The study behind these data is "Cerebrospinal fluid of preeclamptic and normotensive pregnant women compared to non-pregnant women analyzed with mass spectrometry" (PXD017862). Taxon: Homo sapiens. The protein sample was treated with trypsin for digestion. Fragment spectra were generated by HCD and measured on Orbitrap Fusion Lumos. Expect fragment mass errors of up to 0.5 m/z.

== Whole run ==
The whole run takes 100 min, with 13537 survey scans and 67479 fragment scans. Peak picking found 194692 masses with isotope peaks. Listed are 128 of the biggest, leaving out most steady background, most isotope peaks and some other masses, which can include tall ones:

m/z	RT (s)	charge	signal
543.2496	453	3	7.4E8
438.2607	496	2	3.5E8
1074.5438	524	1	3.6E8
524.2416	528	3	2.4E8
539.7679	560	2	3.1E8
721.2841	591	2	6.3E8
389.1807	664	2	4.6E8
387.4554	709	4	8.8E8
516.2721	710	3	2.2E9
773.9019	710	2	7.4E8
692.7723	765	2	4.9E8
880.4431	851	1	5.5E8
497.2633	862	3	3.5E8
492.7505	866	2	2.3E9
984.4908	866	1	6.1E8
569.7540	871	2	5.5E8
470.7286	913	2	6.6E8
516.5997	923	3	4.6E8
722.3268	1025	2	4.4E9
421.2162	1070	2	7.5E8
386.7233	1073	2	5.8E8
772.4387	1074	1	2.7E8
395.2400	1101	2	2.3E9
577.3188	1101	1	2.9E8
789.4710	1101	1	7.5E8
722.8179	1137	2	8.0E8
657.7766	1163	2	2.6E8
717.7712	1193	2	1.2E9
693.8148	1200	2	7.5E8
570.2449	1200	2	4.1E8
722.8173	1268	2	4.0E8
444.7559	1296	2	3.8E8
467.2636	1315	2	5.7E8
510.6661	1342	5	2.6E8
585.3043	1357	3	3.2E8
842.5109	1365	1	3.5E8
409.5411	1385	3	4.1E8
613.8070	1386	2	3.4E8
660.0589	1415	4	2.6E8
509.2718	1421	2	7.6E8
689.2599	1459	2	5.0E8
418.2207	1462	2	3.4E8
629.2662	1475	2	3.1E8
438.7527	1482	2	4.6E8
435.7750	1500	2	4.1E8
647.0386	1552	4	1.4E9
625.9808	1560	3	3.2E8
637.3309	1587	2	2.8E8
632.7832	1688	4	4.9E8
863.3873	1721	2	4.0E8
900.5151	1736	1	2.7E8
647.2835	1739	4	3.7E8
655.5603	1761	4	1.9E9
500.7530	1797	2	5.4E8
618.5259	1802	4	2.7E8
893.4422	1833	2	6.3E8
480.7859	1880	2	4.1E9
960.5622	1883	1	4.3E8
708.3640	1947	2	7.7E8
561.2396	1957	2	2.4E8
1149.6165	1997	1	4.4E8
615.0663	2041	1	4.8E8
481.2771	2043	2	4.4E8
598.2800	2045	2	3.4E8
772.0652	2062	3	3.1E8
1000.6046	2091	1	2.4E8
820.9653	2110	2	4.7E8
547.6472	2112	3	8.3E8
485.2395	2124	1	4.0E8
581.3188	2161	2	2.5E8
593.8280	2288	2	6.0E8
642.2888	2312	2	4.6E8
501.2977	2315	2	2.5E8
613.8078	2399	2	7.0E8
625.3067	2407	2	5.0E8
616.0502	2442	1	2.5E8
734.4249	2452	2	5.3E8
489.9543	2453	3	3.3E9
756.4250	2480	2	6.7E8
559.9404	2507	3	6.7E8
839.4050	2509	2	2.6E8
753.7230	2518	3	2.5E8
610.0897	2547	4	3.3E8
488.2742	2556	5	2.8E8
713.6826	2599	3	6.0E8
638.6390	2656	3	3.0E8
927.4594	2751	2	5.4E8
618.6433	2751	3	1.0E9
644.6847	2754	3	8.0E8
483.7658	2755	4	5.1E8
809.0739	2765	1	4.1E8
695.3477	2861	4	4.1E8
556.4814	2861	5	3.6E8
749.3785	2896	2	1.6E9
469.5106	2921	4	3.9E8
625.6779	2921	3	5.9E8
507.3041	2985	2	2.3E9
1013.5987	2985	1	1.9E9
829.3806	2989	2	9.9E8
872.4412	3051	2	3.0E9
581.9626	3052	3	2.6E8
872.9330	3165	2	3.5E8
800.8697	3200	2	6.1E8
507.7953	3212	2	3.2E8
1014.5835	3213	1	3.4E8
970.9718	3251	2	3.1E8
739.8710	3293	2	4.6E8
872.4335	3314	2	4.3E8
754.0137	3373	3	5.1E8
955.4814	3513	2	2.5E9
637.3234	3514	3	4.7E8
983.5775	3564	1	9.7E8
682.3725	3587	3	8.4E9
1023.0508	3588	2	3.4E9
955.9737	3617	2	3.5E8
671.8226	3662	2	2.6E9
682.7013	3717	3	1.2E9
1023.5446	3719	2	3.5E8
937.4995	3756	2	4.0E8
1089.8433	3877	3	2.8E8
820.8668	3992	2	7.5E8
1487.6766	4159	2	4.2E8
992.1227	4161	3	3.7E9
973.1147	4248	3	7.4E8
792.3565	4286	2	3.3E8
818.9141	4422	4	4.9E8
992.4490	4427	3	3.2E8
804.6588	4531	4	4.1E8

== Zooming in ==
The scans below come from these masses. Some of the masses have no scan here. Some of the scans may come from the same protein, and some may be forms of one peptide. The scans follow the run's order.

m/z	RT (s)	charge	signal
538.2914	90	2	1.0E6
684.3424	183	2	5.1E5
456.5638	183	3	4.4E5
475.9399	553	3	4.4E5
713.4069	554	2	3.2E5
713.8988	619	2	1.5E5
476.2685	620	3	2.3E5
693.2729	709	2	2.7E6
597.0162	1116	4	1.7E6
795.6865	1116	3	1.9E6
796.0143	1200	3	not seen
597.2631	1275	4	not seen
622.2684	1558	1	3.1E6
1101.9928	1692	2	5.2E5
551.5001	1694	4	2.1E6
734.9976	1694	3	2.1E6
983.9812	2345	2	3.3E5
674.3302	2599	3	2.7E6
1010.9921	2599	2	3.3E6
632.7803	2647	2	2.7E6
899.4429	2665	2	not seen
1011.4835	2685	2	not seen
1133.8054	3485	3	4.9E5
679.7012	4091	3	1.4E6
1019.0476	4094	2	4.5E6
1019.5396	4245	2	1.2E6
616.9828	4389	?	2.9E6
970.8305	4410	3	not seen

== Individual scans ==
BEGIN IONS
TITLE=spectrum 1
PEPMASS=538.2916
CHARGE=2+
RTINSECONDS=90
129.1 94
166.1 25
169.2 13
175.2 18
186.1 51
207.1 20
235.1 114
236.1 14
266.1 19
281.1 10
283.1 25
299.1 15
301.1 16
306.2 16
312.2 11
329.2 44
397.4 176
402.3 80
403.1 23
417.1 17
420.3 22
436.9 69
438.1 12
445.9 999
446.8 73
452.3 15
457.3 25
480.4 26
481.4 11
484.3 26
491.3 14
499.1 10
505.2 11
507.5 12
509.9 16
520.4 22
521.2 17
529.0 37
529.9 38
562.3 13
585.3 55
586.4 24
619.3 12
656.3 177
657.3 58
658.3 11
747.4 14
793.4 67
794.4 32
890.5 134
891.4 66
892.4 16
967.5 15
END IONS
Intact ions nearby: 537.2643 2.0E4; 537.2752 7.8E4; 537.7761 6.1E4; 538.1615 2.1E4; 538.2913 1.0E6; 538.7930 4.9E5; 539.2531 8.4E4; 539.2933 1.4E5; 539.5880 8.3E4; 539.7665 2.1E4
What each peak is:
- y8^2, 445.9
- y6, 656.3
- y7^2, 397.4
- y8, 890.5
- b4-H2O, 402.3
- y7, 793.4
- y8 M+1, 891.4
- y6 M+1, 657.3
- y5, 585.3
- b2, 186.1
- y3, 329.2
- y7 M+1, 794.4
- b3, 283.1
- y4, 457.3
- y5 M+1, 586.4
- b4, 420.3
- b7, 747.4
- b5, 491.3
- b6, 619.3
Best hit: GKPHAQQPGR [99%]
Protein: Metabotropic glycine receptor (GPR158, Q5T848)

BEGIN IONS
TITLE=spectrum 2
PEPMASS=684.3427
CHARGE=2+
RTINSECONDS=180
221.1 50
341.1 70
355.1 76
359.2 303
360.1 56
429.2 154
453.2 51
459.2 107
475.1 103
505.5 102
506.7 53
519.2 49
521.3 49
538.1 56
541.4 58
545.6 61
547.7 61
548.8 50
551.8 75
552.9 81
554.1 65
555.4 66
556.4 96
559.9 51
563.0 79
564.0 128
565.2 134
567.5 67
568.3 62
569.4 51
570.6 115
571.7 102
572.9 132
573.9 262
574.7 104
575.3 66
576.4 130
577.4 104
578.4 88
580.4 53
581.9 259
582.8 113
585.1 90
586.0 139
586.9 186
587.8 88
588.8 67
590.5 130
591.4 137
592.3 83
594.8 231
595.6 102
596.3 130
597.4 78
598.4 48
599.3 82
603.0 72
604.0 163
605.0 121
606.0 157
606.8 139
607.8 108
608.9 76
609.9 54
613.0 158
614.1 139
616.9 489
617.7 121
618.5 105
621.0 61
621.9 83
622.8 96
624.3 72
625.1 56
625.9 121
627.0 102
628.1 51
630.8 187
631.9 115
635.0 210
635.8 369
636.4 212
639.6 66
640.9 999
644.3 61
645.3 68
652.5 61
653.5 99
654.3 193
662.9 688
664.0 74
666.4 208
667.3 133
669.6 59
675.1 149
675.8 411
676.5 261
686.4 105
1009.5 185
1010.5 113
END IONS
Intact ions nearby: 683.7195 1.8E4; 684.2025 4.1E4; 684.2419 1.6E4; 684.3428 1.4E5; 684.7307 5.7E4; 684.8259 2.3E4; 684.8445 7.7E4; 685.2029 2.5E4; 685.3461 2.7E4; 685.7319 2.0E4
What each peak is:
- y11^2, 640.9
- y3 or b3, 359.2
- y9 or b9, 1009.5
- b6-NH3, 624.3
Best hit: SRDPQGRPDSPR [95%]
Protein: Metabotropic glycine receptor (GPR158, Q5T848)

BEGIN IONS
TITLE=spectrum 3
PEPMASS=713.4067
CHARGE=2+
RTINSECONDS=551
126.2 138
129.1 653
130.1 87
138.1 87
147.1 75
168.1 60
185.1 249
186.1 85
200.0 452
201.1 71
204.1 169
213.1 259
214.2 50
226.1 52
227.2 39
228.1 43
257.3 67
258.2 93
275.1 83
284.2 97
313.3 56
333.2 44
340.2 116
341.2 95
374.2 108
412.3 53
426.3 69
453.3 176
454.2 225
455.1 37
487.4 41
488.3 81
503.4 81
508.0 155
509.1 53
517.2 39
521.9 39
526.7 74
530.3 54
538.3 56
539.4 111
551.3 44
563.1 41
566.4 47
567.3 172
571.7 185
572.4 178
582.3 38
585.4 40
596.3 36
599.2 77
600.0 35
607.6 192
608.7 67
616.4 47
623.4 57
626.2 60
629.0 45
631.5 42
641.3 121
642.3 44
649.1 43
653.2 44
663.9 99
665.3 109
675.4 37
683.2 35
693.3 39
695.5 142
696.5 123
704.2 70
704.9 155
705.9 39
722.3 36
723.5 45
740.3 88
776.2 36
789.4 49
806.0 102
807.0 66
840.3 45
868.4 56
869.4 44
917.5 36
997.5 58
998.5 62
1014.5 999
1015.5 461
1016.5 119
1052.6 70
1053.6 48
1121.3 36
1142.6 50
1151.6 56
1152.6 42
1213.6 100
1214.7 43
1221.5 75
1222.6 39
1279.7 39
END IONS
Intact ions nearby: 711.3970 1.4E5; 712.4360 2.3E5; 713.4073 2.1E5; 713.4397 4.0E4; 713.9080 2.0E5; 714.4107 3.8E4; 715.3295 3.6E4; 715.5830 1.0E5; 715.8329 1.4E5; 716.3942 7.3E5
What each peak is:
- y9, 1014.5
- y1-H2O, 129.1
- y9 M+1, 1015.5
- b2, 213.1
- a2, 185.1
- y11^2, 607.6
- y10^2, 571.7
- y9^2, 508.0
- y3, 374.2
- y11, 1213.6
- y12^2, 663.9
- b3, 284.2
- y2-NH3, 258.2
- y2, 275.1
- y4, 503.4
- y1, 147.1
- b10, 1052.6
- y9-NH3, 997.5
- b11, 1151.6
- b4, 412.3
- y10, 1142.6
- y7, 789.4
- b10 M+1, 1053.6
- y11 M+1, 1214.7
- b11 M+1, 1152.6
- b12, 1279.7
- y6, 675.4
- y8, 917.5
Best hit: VLAKPQNTAEVQK [99%]
Protein: Poliovirus receptor (PVR, P15151)

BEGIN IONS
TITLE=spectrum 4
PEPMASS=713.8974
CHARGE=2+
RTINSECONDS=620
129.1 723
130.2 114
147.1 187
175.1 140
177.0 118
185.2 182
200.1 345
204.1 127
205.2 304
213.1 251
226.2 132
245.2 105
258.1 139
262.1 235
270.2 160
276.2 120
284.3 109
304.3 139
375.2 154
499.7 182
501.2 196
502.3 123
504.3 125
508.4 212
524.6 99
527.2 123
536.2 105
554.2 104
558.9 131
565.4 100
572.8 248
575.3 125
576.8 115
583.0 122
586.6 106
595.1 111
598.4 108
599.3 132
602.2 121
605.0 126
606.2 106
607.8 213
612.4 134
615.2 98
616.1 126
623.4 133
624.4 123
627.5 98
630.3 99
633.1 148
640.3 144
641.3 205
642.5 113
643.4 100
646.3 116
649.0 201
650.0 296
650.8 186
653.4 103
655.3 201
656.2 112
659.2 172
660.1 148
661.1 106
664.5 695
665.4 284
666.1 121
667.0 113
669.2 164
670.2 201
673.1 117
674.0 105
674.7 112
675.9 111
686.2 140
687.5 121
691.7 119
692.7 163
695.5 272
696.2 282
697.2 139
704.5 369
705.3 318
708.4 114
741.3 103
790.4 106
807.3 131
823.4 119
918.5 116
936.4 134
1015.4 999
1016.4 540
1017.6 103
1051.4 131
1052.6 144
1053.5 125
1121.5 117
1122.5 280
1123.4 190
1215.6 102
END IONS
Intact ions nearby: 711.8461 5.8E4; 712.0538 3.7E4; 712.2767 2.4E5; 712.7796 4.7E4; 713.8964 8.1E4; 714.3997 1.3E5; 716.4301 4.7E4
Compared with scan 3, this peptide measures about 0.98 Da heavier. Shared peaks include scan 3's b2, b3, b10, y1 and y9^2.
What each peak is:
- y9, 1015.4
- y1-H2O, 129.1
- y12^2, 664.5
- y9 M+1, 1016.4
- precursor-H2O^2, 704.5
- b2, 213.1
- y9^2, 508.4
- y1, 147.1
- a2, 185.2
- y3, 375.2
- b10, 1052.6
- y2-H2O, 258.1
- y5, 575.3
- y4, 504.3
- y2, 276.2
- y8, 918.5
- b3, 284.3
- y7, 790.4
Best hit: VLAKPQNTAEVQ(deam)K [99%]
Protein: Poliovirus receptor (PVR, P15151)

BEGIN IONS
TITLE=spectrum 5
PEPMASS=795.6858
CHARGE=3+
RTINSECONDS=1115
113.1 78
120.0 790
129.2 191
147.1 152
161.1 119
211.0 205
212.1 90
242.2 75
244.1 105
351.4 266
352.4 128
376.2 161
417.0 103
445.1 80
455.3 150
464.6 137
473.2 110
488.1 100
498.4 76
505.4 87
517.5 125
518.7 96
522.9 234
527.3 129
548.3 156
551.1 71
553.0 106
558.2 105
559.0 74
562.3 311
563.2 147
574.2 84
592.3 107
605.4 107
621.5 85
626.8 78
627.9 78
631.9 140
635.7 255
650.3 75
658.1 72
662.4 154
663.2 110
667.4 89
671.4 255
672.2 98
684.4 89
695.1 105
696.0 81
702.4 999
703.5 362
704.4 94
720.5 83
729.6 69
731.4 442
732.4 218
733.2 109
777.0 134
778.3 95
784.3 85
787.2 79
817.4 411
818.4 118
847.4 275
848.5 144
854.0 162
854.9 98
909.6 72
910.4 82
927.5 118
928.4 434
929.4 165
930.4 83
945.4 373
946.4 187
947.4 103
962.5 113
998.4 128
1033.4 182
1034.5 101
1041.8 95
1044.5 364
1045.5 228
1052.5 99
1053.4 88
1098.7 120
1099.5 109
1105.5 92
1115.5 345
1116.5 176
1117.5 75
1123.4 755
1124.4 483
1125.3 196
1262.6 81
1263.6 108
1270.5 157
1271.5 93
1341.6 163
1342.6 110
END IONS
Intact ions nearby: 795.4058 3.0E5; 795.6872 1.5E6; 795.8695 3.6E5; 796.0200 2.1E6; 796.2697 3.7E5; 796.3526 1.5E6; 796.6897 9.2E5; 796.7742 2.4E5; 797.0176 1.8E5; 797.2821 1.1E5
What each peak is:
- y6, 702.4
- immonium F, 120.0
- b12, 1123.4
- b12 M+1, 1124.4
- y8-NH3, 928.4
- y7, 817.4
- y8, 945.4
- y9, 1044.5
- y6 M+1, 703.5
- y10, 1115.5
- b12^2, 562.3
- b13^2, 635.7
- b14^2, 671.4
- y9^2, 522.9
- y9 M+1, 1045.5
- y8 M+1, 946.4
- y10 M+1, 1116.5
- y8-NH3 M+1, 929.4
- b14, 1341.6
- y17^2, 854.0
- y3, 376.2
- b13, 1270.5
- y1, 147.1
- y11^2, 631.9
- y19^2, 998.4
- a2, 161.1
- y7 M+1, 818.4
- y4-H2O or y8^2, 473.2
- b14 M+1, 1342.6
- y5, 605.4
- y10^2, 558.2
- b11, 1052.5
- b13 M+1, 1271.5
- y12^2, 667.4
- y11, 1262.6
- y12^3, 445.1
- b13-H2O^2, 626.8
- b10^2, 498.4
- b5, 551.1
Best hit: GMDSC(cam)KGDSGGAFAVQDPNDKTK [99%]
Protein: Complement C1s subcomponent (C1S, P09871)

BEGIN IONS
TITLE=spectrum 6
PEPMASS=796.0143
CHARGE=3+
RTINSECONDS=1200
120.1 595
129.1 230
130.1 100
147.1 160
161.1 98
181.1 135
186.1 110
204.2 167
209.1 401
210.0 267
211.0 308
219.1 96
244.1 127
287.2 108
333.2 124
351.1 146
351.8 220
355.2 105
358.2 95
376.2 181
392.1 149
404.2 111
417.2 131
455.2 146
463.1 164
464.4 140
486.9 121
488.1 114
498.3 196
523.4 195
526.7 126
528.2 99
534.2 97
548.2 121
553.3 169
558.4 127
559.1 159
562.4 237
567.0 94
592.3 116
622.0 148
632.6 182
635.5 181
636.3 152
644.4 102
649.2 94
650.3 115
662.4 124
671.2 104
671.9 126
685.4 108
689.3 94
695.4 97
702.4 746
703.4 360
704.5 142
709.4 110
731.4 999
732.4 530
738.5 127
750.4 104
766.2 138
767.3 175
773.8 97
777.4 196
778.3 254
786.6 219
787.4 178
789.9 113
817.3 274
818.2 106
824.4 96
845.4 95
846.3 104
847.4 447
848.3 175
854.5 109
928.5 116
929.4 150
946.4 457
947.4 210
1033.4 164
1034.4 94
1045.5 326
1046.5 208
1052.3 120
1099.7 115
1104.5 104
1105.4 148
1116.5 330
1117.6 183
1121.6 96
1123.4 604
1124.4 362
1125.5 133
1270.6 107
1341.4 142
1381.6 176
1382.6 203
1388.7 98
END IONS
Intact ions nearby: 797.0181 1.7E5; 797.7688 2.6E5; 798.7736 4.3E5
Against scan 5, the neutral mass is about 0.99 Da heavier. The peaks in common include scan 5's b12, b12^2, b14^2, y1, y3, y6, y7 and y9^2.
What each peak is:
- y6, 702.4
- b12, 1123.4
- immonium F, 120.1
- y8, 946.4
- b12 M+1, 1124.4
- y6 M+1, 703.4
- y10, 1116.5
- y9, 1045.5
- y7, 817.3
- b12^2, 562.4
- y8 M+1, 947.4
- y9 M+1, 1046.5
- b10^2, 498.3
- y9^2, 523.4
- y10 M+1, 1117.6
- y11^2, 632.6
- y3, 376.2
- y1, 147.1
- y8-NH3, 929.4
- b12-H2O, 1105.4
- b11^2, 526.7
- b11, 1052.3
- y8-H2O, 928.5
- y21^2, 1099.7
- y17^2, 854.5
- y7 M+1, 818.2
- b14^2, 671.2
- a2, 161.1
Best hit: GMDSC(cam)KGDSGGAFAVQ(deam)DPNDKTK [85%]; or GMDSC(cam)KGDSGGAFAVQDPN(deam)DKTK [10%]
Protein: Complement C1s subcomponent (C1S, P09871)

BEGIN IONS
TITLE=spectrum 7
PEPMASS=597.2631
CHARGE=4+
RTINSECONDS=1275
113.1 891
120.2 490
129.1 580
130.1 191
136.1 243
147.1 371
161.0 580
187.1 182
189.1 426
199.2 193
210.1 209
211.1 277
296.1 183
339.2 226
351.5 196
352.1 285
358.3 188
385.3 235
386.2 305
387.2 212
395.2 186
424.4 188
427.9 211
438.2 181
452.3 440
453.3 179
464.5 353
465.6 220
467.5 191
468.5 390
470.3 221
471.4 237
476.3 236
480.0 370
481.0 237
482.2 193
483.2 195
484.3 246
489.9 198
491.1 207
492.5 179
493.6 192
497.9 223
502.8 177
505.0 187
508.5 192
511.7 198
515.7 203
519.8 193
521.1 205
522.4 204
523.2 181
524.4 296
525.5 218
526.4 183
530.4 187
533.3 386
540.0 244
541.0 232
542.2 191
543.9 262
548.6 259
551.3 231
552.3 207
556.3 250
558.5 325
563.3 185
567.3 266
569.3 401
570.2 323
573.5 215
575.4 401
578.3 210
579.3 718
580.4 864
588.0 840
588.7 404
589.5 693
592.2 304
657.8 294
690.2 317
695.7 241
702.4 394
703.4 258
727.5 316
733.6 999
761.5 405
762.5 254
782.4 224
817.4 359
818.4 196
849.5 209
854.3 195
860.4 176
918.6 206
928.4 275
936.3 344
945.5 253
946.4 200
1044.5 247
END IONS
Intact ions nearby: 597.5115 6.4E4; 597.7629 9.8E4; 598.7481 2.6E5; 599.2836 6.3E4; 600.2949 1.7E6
What each peak is:
- y21^3, 733.6
- a2, 161.0
- y1-H2O, 129.1
- immonium F, 120.2
- b2, 189.1
- y6, 702.4
- y1, 147.1
- y7, 817.4
- y8-H2O, 928.4
- y18^2, 918.6
- y7 M+1, 818.4
- y3-H2O, 358.3
Best hit: GMDSC(cam)KGDSGGAFAVQ(deam)DPNDKTK [40%]; or GMDSC(cam)KGDSGGAFAVQDPN(deam)DKTK [20%]; or GMDSC(cam)KGDSGGAFAVQDPNDKTK via the M+1 peak [10%]
Protein: Complement C1s subcomponent (C1S, P09871), if the peptide is right

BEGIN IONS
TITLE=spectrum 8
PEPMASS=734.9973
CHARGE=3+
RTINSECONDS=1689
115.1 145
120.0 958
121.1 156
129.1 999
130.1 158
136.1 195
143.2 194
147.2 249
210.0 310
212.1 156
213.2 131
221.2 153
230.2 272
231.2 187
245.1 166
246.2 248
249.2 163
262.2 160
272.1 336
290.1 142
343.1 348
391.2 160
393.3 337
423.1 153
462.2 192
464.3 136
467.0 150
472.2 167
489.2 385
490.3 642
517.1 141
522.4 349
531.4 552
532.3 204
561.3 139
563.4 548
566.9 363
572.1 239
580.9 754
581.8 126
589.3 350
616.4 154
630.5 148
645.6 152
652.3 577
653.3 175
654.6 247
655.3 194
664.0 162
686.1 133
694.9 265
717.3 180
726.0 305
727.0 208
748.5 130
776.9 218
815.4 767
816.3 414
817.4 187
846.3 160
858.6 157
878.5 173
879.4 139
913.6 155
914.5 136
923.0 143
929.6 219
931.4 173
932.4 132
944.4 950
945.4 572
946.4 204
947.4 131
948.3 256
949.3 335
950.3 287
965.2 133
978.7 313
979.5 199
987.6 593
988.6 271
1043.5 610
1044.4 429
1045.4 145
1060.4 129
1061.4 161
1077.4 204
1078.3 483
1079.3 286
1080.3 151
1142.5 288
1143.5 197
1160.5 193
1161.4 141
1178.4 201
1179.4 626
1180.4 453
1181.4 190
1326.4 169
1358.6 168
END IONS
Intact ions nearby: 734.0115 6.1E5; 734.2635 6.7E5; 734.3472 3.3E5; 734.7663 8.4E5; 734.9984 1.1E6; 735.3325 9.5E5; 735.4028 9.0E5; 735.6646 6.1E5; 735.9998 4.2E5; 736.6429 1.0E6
What each peak is:
- y7, 944.4
- y6, 815.4
- b10^2, 580.9
- y8, 1043.5
- y16^2, 987.6
- y5, 652.3
- y7 M+1, 945.4
- b9^2, 531.4
- y8 M+1, 1044.4
- y6 M+1, 816.3
- y4, 489.2
- y8^2 or b9-H2O^2, 522.4
- y2, 272.1
- y9, 1142.5
- b2, 230.2
- b12^2, 694.9
- y13^2 or b13^2, 776.9
- y9 M+1, 1143.5
- immonium Y, 136.1
- b10, 1160.5
- y5 M+1, 653.3
- y11, 1358.6
- y4-NH3, 472.2
- y4^2 or b4^2, 245.1
- b9, 1061.4
- y14^2, 858.6
- b2-H2O, 212.1
- b8^2, 467.0
- b11^2, 630.5
- y15^2, 923.0
- b10 M+1, 1161.4
- y12^2, 748.5
Best hit: TKEEYGHSEVVEYYCNPR [99%]
Protein: Complement factor H (CFH, P08603)

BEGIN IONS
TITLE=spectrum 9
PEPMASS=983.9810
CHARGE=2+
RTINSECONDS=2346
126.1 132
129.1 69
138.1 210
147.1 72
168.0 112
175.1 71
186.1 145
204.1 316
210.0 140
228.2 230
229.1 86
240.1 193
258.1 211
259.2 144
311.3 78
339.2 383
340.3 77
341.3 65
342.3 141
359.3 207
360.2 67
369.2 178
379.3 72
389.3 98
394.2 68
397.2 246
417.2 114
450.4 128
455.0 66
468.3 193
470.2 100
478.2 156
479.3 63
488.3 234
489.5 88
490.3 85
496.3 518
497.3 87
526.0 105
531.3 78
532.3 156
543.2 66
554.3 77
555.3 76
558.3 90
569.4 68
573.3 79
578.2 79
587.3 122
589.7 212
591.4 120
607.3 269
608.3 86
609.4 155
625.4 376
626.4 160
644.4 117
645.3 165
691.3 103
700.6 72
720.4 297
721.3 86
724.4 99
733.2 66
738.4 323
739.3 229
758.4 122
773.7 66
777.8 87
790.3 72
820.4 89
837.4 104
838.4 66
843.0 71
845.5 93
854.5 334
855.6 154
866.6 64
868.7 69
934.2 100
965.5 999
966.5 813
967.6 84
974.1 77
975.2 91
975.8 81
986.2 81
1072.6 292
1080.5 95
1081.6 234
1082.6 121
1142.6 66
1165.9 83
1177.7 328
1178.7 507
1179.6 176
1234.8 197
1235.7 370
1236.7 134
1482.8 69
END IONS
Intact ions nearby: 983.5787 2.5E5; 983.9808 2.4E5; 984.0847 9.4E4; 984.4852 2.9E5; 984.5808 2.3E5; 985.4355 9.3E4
What each peak is:
- b9-H2O, 965.5
- y11, 1178.7
- b3-H2O, 339.2
- y12, 1235.7
- y10, 1081.6
- y2-H2O, 228.2
- y11^2, 589.7
- b2, 258.1
- b2-H2O, 240.1
- b4-NH3, 468.3
- y11 M+1, 1179.6
- y6, 645.3
- y5, 532.3
- y3-H2O, 342.3
- y12 M+1, 1236.7
- y7, 758.4
- y10 M+1, 1082.6
- y4, 417.2
- b10, 1080.5
- precursor-H2O^2, 975.2
- b5-H2O, 554.3
- y1, 147.1
- y1-H2O, 129.1
- y14, 1482.8
Best hit: EQVQSC(cam)GPPPELLN(deam)GNVK [95%]
Protein: Complement factor H (CFH, P08603)

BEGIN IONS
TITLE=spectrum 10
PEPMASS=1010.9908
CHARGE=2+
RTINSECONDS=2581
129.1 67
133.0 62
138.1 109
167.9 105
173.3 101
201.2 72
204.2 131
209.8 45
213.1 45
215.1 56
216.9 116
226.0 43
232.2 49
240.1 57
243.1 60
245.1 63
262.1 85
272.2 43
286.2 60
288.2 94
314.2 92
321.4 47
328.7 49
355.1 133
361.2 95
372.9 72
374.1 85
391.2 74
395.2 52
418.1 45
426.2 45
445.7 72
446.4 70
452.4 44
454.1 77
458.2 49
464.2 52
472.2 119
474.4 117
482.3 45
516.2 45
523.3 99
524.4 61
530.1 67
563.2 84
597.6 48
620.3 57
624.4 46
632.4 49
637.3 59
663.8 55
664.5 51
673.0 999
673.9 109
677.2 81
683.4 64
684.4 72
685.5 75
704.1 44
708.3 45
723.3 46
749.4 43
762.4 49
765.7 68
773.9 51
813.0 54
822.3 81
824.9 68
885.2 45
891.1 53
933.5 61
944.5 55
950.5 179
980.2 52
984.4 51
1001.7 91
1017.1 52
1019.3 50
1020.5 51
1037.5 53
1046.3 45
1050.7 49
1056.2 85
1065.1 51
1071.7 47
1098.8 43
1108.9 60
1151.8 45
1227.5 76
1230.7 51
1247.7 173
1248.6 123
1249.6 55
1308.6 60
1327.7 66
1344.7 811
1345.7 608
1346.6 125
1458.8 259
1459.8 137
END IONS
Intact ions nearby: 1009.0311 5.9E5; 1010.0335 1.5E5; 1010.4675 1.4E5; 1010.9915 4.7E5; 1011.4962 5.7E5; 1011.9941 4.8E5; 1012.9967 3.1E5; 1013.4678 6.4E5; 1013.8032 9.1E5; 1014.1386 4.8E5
What each peak is:
- y12^2, 673.0
- y12, 1344.7
- y12 M+1, 1345.7
- y13, 1458.8
- y8, 950.5
- y11, 1247.7
- y13 M+1, 1459.8
- y11 M+1, 1248.6
- y4, 474.4
- b2, 216.9
- y3, 361.2
- y2, 262.1
- b5, 563.2
- y7, 822.3
- b6, 677.2
- y12-NH3, 1327.7
- y2-NH3, 245.1
- y8-NH3, 933.5
- b3-H2O, 286.2
- y5, 637.3
- y5-NH3, 620.3
- b4, 464.2
- y11-NH3, 1230.7
- y6, 708.3
Best hit: DTSC(cam)VNPPTVQNAYIVSR [99%]
Protein: Complement factor H (CFH, P08603)

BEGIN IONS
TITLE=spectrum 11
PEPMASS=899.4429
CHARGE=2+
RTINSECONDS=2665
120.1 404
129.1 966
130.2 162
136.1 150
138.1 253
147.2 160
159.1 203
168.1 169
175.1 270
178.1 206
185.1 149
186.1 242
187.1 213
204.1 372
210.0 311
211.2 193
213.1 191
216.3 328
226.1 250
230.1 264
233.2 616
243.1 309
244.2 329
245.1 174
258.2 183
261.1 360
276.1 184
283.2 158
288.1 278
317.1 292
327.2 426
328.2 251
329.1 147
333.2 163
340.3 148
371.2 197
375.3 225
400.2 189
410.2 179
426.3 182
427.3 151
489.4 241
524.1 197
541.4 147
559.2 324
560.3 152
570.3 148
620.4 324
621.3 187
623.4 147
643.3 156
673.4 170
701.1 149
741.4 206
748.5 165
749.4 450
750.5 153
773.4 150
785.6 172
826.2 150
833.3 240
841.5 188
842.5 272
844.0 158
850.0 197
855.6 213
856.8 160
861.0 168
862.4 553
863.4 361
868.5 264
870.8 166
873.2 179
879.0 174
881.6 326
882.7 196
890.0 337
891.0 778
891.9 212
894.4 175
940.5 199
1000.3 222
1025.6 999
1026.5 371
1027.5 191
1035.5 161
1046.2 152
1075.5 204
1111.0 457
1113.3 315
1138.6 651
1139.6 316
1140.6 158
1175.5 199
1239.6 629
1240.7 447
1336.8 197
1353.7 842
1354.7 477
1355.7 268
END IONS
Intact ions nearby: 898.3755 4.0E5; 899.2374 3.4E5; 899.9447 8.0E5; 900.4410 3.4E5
What each peak is:
- y8, 1025.6
- y11, 1353.7
- y9, 1138.6
- y10, 1239.6
- y7, 862.4
- y11 M+1, 1354.7
- y6, 749.4
- y10 M+1, 1240.7
- y8 M+1, 1026.5
- y7 M+1, 863.4
- precursor-H2O^2, 890.0
- y5, 620.4
- b5, 559.2
- y9 M+1, 1139.6
- b3, 317.1
- y2, 288.1
- y1, 175.1
- b2, 230.1
- y4, 489.4
- y3, 375.3
- y12^2, 741.4
- b2-NH3, 213.1
- b6-NH3, 643.3
- y6 M+1, 750.5
- b5 M+1, 560.3
- b7, 773.4
- immonium Y, 136.1
- b5-H2O, 541.4
Best hit: DNSKNTLYLQ(deam)MNSLR [85%]; or DNSKNTLYLQMN(deam)SLR [10%]
Protein: Immunoglobulin heavy variable 3-30-5 (IGHV3-30-5, P0DP03) (or a close relative)

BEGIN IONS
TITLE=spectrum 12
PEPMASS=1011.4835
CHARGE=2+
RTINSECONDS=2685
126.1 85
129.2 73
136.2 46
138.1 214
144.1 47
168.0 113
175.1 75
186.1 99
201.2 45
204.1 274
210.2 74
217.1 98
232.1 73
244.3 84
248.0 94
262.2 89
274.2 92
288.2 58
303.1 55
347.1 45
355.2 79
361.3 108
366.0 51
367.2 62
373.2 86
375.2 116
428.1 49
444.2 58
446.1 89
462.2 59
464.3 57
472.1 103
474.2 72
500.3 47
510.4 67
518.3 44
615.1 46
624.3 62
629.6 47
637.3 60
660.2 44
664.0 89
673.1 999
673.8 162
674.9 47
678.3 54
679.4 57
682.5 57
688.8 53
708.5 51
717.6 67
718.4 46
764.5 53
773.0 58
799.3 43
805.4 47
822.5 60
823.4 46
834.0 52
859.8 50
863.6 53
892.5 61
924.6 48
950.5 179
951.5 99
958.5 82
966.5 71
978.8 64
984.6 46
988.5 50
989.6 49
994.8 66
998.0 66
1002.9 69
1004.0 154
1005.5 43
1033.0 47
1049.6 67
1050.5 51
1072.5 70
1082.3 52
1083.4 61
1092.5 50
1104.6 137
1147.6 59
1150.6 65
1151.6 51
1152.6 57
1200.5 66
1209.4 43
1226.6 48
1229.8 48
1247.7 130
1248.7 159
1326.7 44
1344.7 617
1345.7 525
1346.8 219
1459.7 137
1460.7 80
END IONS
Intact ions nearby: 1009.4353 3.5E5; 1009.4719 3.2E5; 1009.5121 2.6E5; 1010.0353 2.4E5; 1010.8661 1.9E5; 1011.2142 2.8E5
Relative to scan 10, this peptide measures about 0.99 Da heavier. Shared peaks include scan 10's y4, y5, y6, y7, y8, y11, y12 and y12^2.
What each peak is:
- y12^2, 673.1
- y12, 1344.7
- y12 M+1, 1345.7
- y8, 950.5
- y13, 1459.7
- y11, 1247.7
- y3, 361.3
- y8 M+1, 951.5
- b2, 217.1
- y12-H2O^2, 664.0
- y2, 262.2
- b4-H2O, 446.1
- y13 M+1, 1460.7
- y1, 175.1
- y4, 474.2
- b10, 1072.5
- y9, 1049.6
- b11, 1200.5
- y10, 1150.6
- y11^2, 624.3
- y5, 637.3
- y7, 822.5
- b6, 678.3
- y6, 708.5
- y10 M+1, 1151.6
- y9 M+1, 1050.5
- y7-NH3, 805.4
- immonium Y, 136.2
- b6-H2O, 660.2
- y12-H2O, 1326.7
Best hit: DTSC(cam)VN(deam)PPTVQNAYIVSR [99%]
Protein: Complement factor H (CFH, P08603)

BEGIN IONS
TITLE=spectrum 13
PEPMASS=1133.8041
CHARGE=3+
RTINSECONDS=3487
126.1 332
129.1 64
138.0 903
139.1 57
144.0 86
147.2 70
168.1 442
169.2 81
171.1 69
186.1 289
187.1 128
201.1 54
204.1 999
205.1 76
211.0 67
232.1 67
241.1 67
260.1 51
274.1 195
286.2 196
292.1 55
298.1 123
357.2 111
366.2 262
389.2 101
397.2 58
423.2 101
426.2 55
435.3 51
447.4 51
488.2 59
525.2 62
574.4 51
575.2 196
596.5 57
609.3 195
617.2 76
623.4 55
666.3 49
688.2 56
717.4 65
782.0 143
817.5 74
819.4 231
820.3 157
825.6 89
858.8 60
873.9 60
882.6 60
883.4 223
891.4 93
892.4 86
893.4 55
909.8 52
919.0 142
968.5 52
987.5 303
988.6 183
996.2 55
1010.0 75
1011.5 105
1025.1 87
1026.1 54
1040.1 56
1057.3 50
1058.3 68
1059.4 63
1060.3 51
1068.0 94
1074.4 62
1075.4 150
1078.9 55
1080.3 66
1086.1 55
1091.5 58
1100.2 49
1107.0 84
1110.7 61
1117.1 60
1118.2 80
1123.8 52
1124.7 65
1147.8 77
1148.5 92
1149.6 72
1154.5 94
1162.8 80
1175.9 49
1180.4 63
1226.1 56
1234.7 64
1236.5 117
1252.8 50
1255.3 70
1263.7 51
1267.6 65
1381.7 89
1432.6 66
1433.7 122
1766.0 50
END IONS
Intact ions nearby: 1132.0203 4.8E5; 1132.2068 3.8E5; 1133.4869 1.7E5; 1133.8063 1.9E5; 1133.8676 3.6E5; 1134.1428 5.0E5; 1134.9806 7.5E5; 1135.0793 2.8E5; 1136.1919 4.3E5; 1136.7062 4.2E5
What each peak is:
- y9, 987.5
- y7, 819.4
- y5, 609.3
- y9 M+1, 988.6
- y7 M+1, 820.3
- b9, 1075.4
- b13^2, 782.0
- y16^2, 919.0
- b3, 389.2
- y3, 423.2
- b10-H2O, 1154.5
- b5, 617.2
- y1, 147.2
- a2, 232.1
- y13, 1432.6
- y11, 1234.7
- y1-H2O, 129.1
- y17^2, 968.5
- b2, 260.1
- y10^2, 574.4
Best hit: VC(cam)ELDENNTPMC(cam)VC(cam)Q(deam)DPTSC(cam)PAPIGEFEK via the M+1 peak [85%]
Protein: SPARC (SPARC, P09486)

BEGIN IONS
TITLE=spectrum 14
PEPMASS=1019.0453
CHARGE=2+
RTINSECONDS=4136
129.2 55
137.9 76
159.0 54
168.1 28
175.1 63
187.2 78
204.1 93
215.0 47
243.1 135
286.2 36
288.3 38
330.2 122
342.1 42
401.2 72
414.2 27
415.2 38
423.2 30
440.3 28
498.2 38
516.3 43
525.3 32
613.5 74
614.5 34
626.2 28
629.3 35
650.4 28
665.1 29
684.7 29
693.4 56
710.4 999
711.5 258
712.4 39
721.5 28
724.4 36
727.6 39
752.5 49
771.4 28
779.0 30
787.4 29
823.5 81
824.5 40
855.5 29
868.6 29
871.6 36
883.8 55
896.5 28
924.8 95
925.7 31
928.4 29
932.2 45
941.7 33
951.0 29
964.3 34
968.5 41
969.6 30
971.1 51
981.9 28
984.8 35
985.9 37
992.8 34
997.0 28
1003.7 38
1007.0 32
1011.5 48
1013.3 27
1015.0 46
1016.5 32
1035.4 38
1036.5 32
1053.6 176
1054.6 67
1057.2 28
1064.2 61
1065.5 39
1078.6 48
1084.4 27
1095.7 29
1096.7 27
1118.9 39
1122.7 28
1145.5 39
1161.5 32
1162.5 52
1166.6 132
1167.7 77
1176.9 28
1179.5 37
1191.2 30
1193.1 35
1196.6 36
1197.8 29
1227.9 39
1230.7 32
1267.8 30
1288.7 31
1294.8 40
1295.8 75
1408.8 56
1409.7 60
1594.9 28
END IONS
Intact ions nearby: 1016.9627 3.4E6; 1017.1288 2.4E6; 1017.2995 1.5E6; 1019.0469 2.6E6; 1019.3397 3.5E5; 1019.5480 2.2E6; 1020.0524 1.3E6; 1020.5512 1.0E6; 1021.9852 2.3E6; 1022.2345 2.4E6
What each peak is:
- y6, 710.4
- y6 M+1, 711.5
- y9, 1053.6
- y10, 1166.6
- b3, 330.2
- y8, 924.8
- y7, 823.5
- a2, 187.2
- y10 M+1, 1167.7
- y5, 613.5
- y3, 401.2
- y9 M+1, 1054.6
- y1, 175.1
- y12 M+1, 1409.7
- y12, 1408.8
- y6-NH3, 693.4
- b2, 215.0
- y4, 516.3
- y11, 1294.8
- y7 M+1, 824.5
- y2, 288.3
- a4, 415.2
- b11-H2O, 1196.6
- b6, 629.3
- y5 M+1, 614.5
- y8 M+1, 925.7
- y14, 1594.9
Best hit: TLDLGENQLETLPPDLLR [99%]
Protein: Leucine-rich alpha-2-glycoprotein (LRG1, P02750)

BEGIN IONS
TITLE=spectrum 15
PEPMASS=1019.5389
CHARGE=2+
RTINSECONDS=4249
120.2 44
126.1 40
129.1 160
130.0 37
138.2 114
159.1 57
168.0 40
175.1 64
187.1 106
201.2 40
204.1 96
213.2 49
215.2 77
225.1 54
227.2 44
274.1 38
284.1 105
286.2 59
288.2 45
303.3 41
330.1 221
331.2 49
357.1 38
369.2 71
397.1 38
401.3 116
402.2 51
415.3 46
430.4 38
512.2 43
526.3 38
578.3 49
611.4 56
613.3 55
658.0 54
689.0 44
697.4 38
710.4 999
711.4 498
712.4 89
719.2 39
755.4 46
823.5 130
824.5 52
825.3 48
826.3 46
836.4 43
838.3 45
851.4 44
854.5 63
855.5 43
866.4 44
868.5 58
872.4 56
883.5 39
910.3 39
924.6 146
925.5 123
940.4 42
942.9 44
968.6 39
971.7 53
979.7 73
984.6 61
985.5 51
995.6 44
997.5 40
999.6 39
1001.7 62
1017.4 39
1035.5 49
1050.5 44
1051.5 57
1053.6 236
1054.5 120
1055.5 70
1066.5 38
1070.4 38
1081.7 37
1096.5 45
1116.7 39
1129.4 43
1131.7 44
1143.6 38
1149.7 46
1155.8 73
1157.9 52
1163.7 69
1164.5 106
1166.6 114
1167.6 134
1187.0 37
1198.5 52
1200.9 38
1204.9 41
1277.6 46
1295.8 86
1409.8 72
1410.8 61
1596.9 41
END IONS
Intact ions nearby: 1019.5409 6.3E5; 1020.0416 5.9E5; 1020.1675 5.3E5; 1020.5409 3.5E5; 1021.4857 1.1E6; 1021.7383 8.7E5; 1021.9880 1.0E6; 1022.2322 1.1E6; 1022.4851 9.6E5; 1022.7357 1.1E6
Relative to scan 14, the neutral mass is about 0.99 Da heavier. Shared peaks include that scan's y2, y3, y5, y6, y7, y8, y9 and y10.
What each peak is:
- y6, 710.4
- y6 M+1, 711.4
- y9, 1053.6
- b3, 330.1
- y8, 924.6
- y7, 823.5
- y9 M+1, 1054.5
- y3, 401.3
- y10, 1166.6
- a2, 187.1
- y11, 1295.8
- b2, 215.2
- y12, 1409.8
- y1, 175.1
- b8-H2O, 854.5
- y12 M+1, 1410.8
- b6-H2O, 611.4
- b8, 872.4
- y5, 613.3
- b11-NH3, 1198.5
- y7 M+1, 824.5
- y9-H2O, 1035.5
- y10-NH3, 1149.7
- a4, 415.3
- b10-H2O, 1096.5
- y2, 288.2
Best hit: TLDLGENQ(deam)LETLPPDLLR [90%]; or TLDLGEN(deam)QLETLPPDLLR [10%]
Protein: Leucine-rich alpha-2-glycoprotein (LRG1, P02750)

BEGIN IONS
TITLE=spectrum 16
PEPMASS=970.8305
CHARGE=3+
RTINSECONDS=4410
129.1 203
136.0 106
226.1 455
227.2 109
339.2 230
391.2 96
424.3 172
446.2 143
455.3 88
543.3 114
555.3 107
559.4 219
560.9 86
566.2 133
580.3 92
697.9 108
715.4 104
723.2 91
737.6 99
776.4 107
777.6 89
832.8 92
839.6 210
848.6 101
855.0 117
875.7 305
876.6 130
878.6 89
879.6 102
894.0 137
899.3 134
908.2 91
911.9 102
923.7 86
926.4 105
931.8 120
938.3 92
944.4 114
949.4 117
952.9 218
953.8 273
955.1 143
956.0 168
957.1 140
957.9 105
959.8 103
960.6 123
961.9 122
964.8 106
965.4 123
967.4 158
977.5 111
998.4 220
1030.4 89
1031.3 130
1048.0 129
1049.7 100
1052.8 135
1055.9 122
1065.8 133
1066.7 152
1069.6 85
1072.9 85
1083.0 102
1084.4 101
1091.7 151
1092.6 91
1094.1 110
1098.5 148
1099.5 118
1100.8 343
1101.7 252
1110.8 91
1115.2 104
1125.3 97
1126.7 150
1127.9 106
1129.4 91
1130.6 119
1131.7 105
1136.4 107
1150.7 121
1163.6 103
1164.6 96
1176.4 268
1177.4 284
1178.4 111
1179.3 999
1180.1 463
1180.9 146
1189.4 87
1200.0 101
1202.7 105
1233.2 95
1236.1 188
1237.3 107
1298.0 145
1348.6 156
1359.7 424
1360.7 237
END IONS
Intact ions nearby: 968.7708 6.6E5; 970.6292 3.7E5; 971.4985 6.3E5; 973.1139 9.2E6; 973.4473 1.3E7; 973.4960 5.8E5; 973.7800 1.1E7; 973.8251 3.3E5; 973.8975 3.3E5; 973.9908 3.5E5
What each peak is:
- y13, 1359.7
- y17^2, 875.7
- y13 M+1, 1360.7
- b9, 998.4
- b20^2, 1098.5
- y9, 949.4
- y5, 543.3
- b5, 555.3
- b14^2, 776.4
- immonium Y, 136.0
- y7, 715.4
- y11, 1163.6
- y15^2, 777.6
Best hit: Q(deam)SPQLPQAFYPVGHPVDVSFGDLLAAR [75%]; or QSPQLPQ(deam)AFYPVGHPVDVSFGDLLAAR [10%]; or QSPQ(deam)LPQAFYPVGHPVDVSFGDLLAAR [5%]
Protein: Peptidyl-glycine alpha-amidating monooxygenase (PAM, P19021)

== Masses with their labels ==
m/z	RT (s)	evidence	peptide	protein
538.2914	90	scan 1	GKPHAQQPGR	GPR158
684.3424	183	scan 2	SRDPQGRPDSPR	GPR158
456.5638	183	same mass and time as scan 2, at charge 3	SRDPQGRPDSPR	GPR158
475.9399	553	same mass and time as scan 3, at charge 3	VLAKPQNTAEVQK	PVR
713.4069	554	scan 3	VLAKPQNTAEVQK	PVR
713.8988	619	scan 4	VLAKPQNTAEVQ(deam)K	PVR
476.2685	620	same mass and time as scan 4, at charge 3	VLAKPQNTAEVQ(deam)K	PVR
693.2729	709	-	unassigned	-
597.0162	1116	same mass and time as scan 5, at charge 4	GMDSC(cam)KGDSGGAFAVQDPNDKTK	C1S
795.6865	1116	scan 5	GMDSC(cam)KGDSGGAFAVQDPNDKTK	C1S
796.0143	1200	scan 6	GMDSC(cam)KGDSGGAFAVQ(deam)DPNDKTK (site uncertain)	C1S
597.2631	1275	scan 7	GMDSC(cam)KGDSGGAFAVQ(deam)DPNDKTK (only a guess)	C1S, if the peptide is right
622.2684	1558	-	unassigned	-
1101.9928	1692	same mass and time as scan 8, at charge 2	TKEEYGHSEVVEYYCNPR	CFH
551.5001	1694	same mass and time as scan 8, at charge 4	TKEEYGHSEVVEYYCNPR	CFH
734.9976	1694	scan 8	TKEEYGHSEVVEYYCNPR	CFH
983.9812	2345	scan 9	EQVQSC(cam)GPPPELLN(deam)GNVK	CFH
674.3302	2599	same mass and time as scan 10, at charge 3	DTSC(cam)VNPPTVQNAYIVSR	CFH
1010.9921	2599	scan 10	DTSC(cam)VNPPTVQNAYIVSR	CFH
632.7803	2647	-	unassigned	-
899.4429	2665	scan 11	DNSKNTLYLQ(deam)MNSLR (site uncertain)	IGHV3-30-5 (or a close relative)
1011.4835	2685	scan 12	DTSC(cam)VN(deam)PPTVQNAYIVSR	CFH
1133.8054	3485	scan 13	VC(cam)ELDENNTPMC(cam)VC(cam)Q(deam)DPTSC(cam)PAPIGEFEK via the M+1 peak	SPARC
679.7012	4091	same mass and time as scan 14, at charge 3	TLDLGENQLETLPPDLLR	LRG1
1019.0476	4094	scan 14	TLDLGENQLETLPPDLLR	LRG1
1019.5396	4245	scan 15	TLDLGENQ(deam)LETLPPDLLR (site uncertain)	LRG1
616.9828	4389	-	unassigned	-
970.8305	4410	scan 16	Q(deam)SPQLPQAFYPVGHPVDVSFGDLLAAR (site uncertain)	PAM

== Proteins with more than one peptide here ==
- Scans 1 and 2: 2 peptides of Metabotropic glycine receptor (GPR158, Q5T848). These scans cover residues 25-36 and 42-51 of its 1215 residues.
- Scans 8, 9, 10 and 12: 3 peptides of Complement factor H (CFH, P08603). These scans cover residues 625-642, 645-662 and 1045-1062 of its 1231 residues.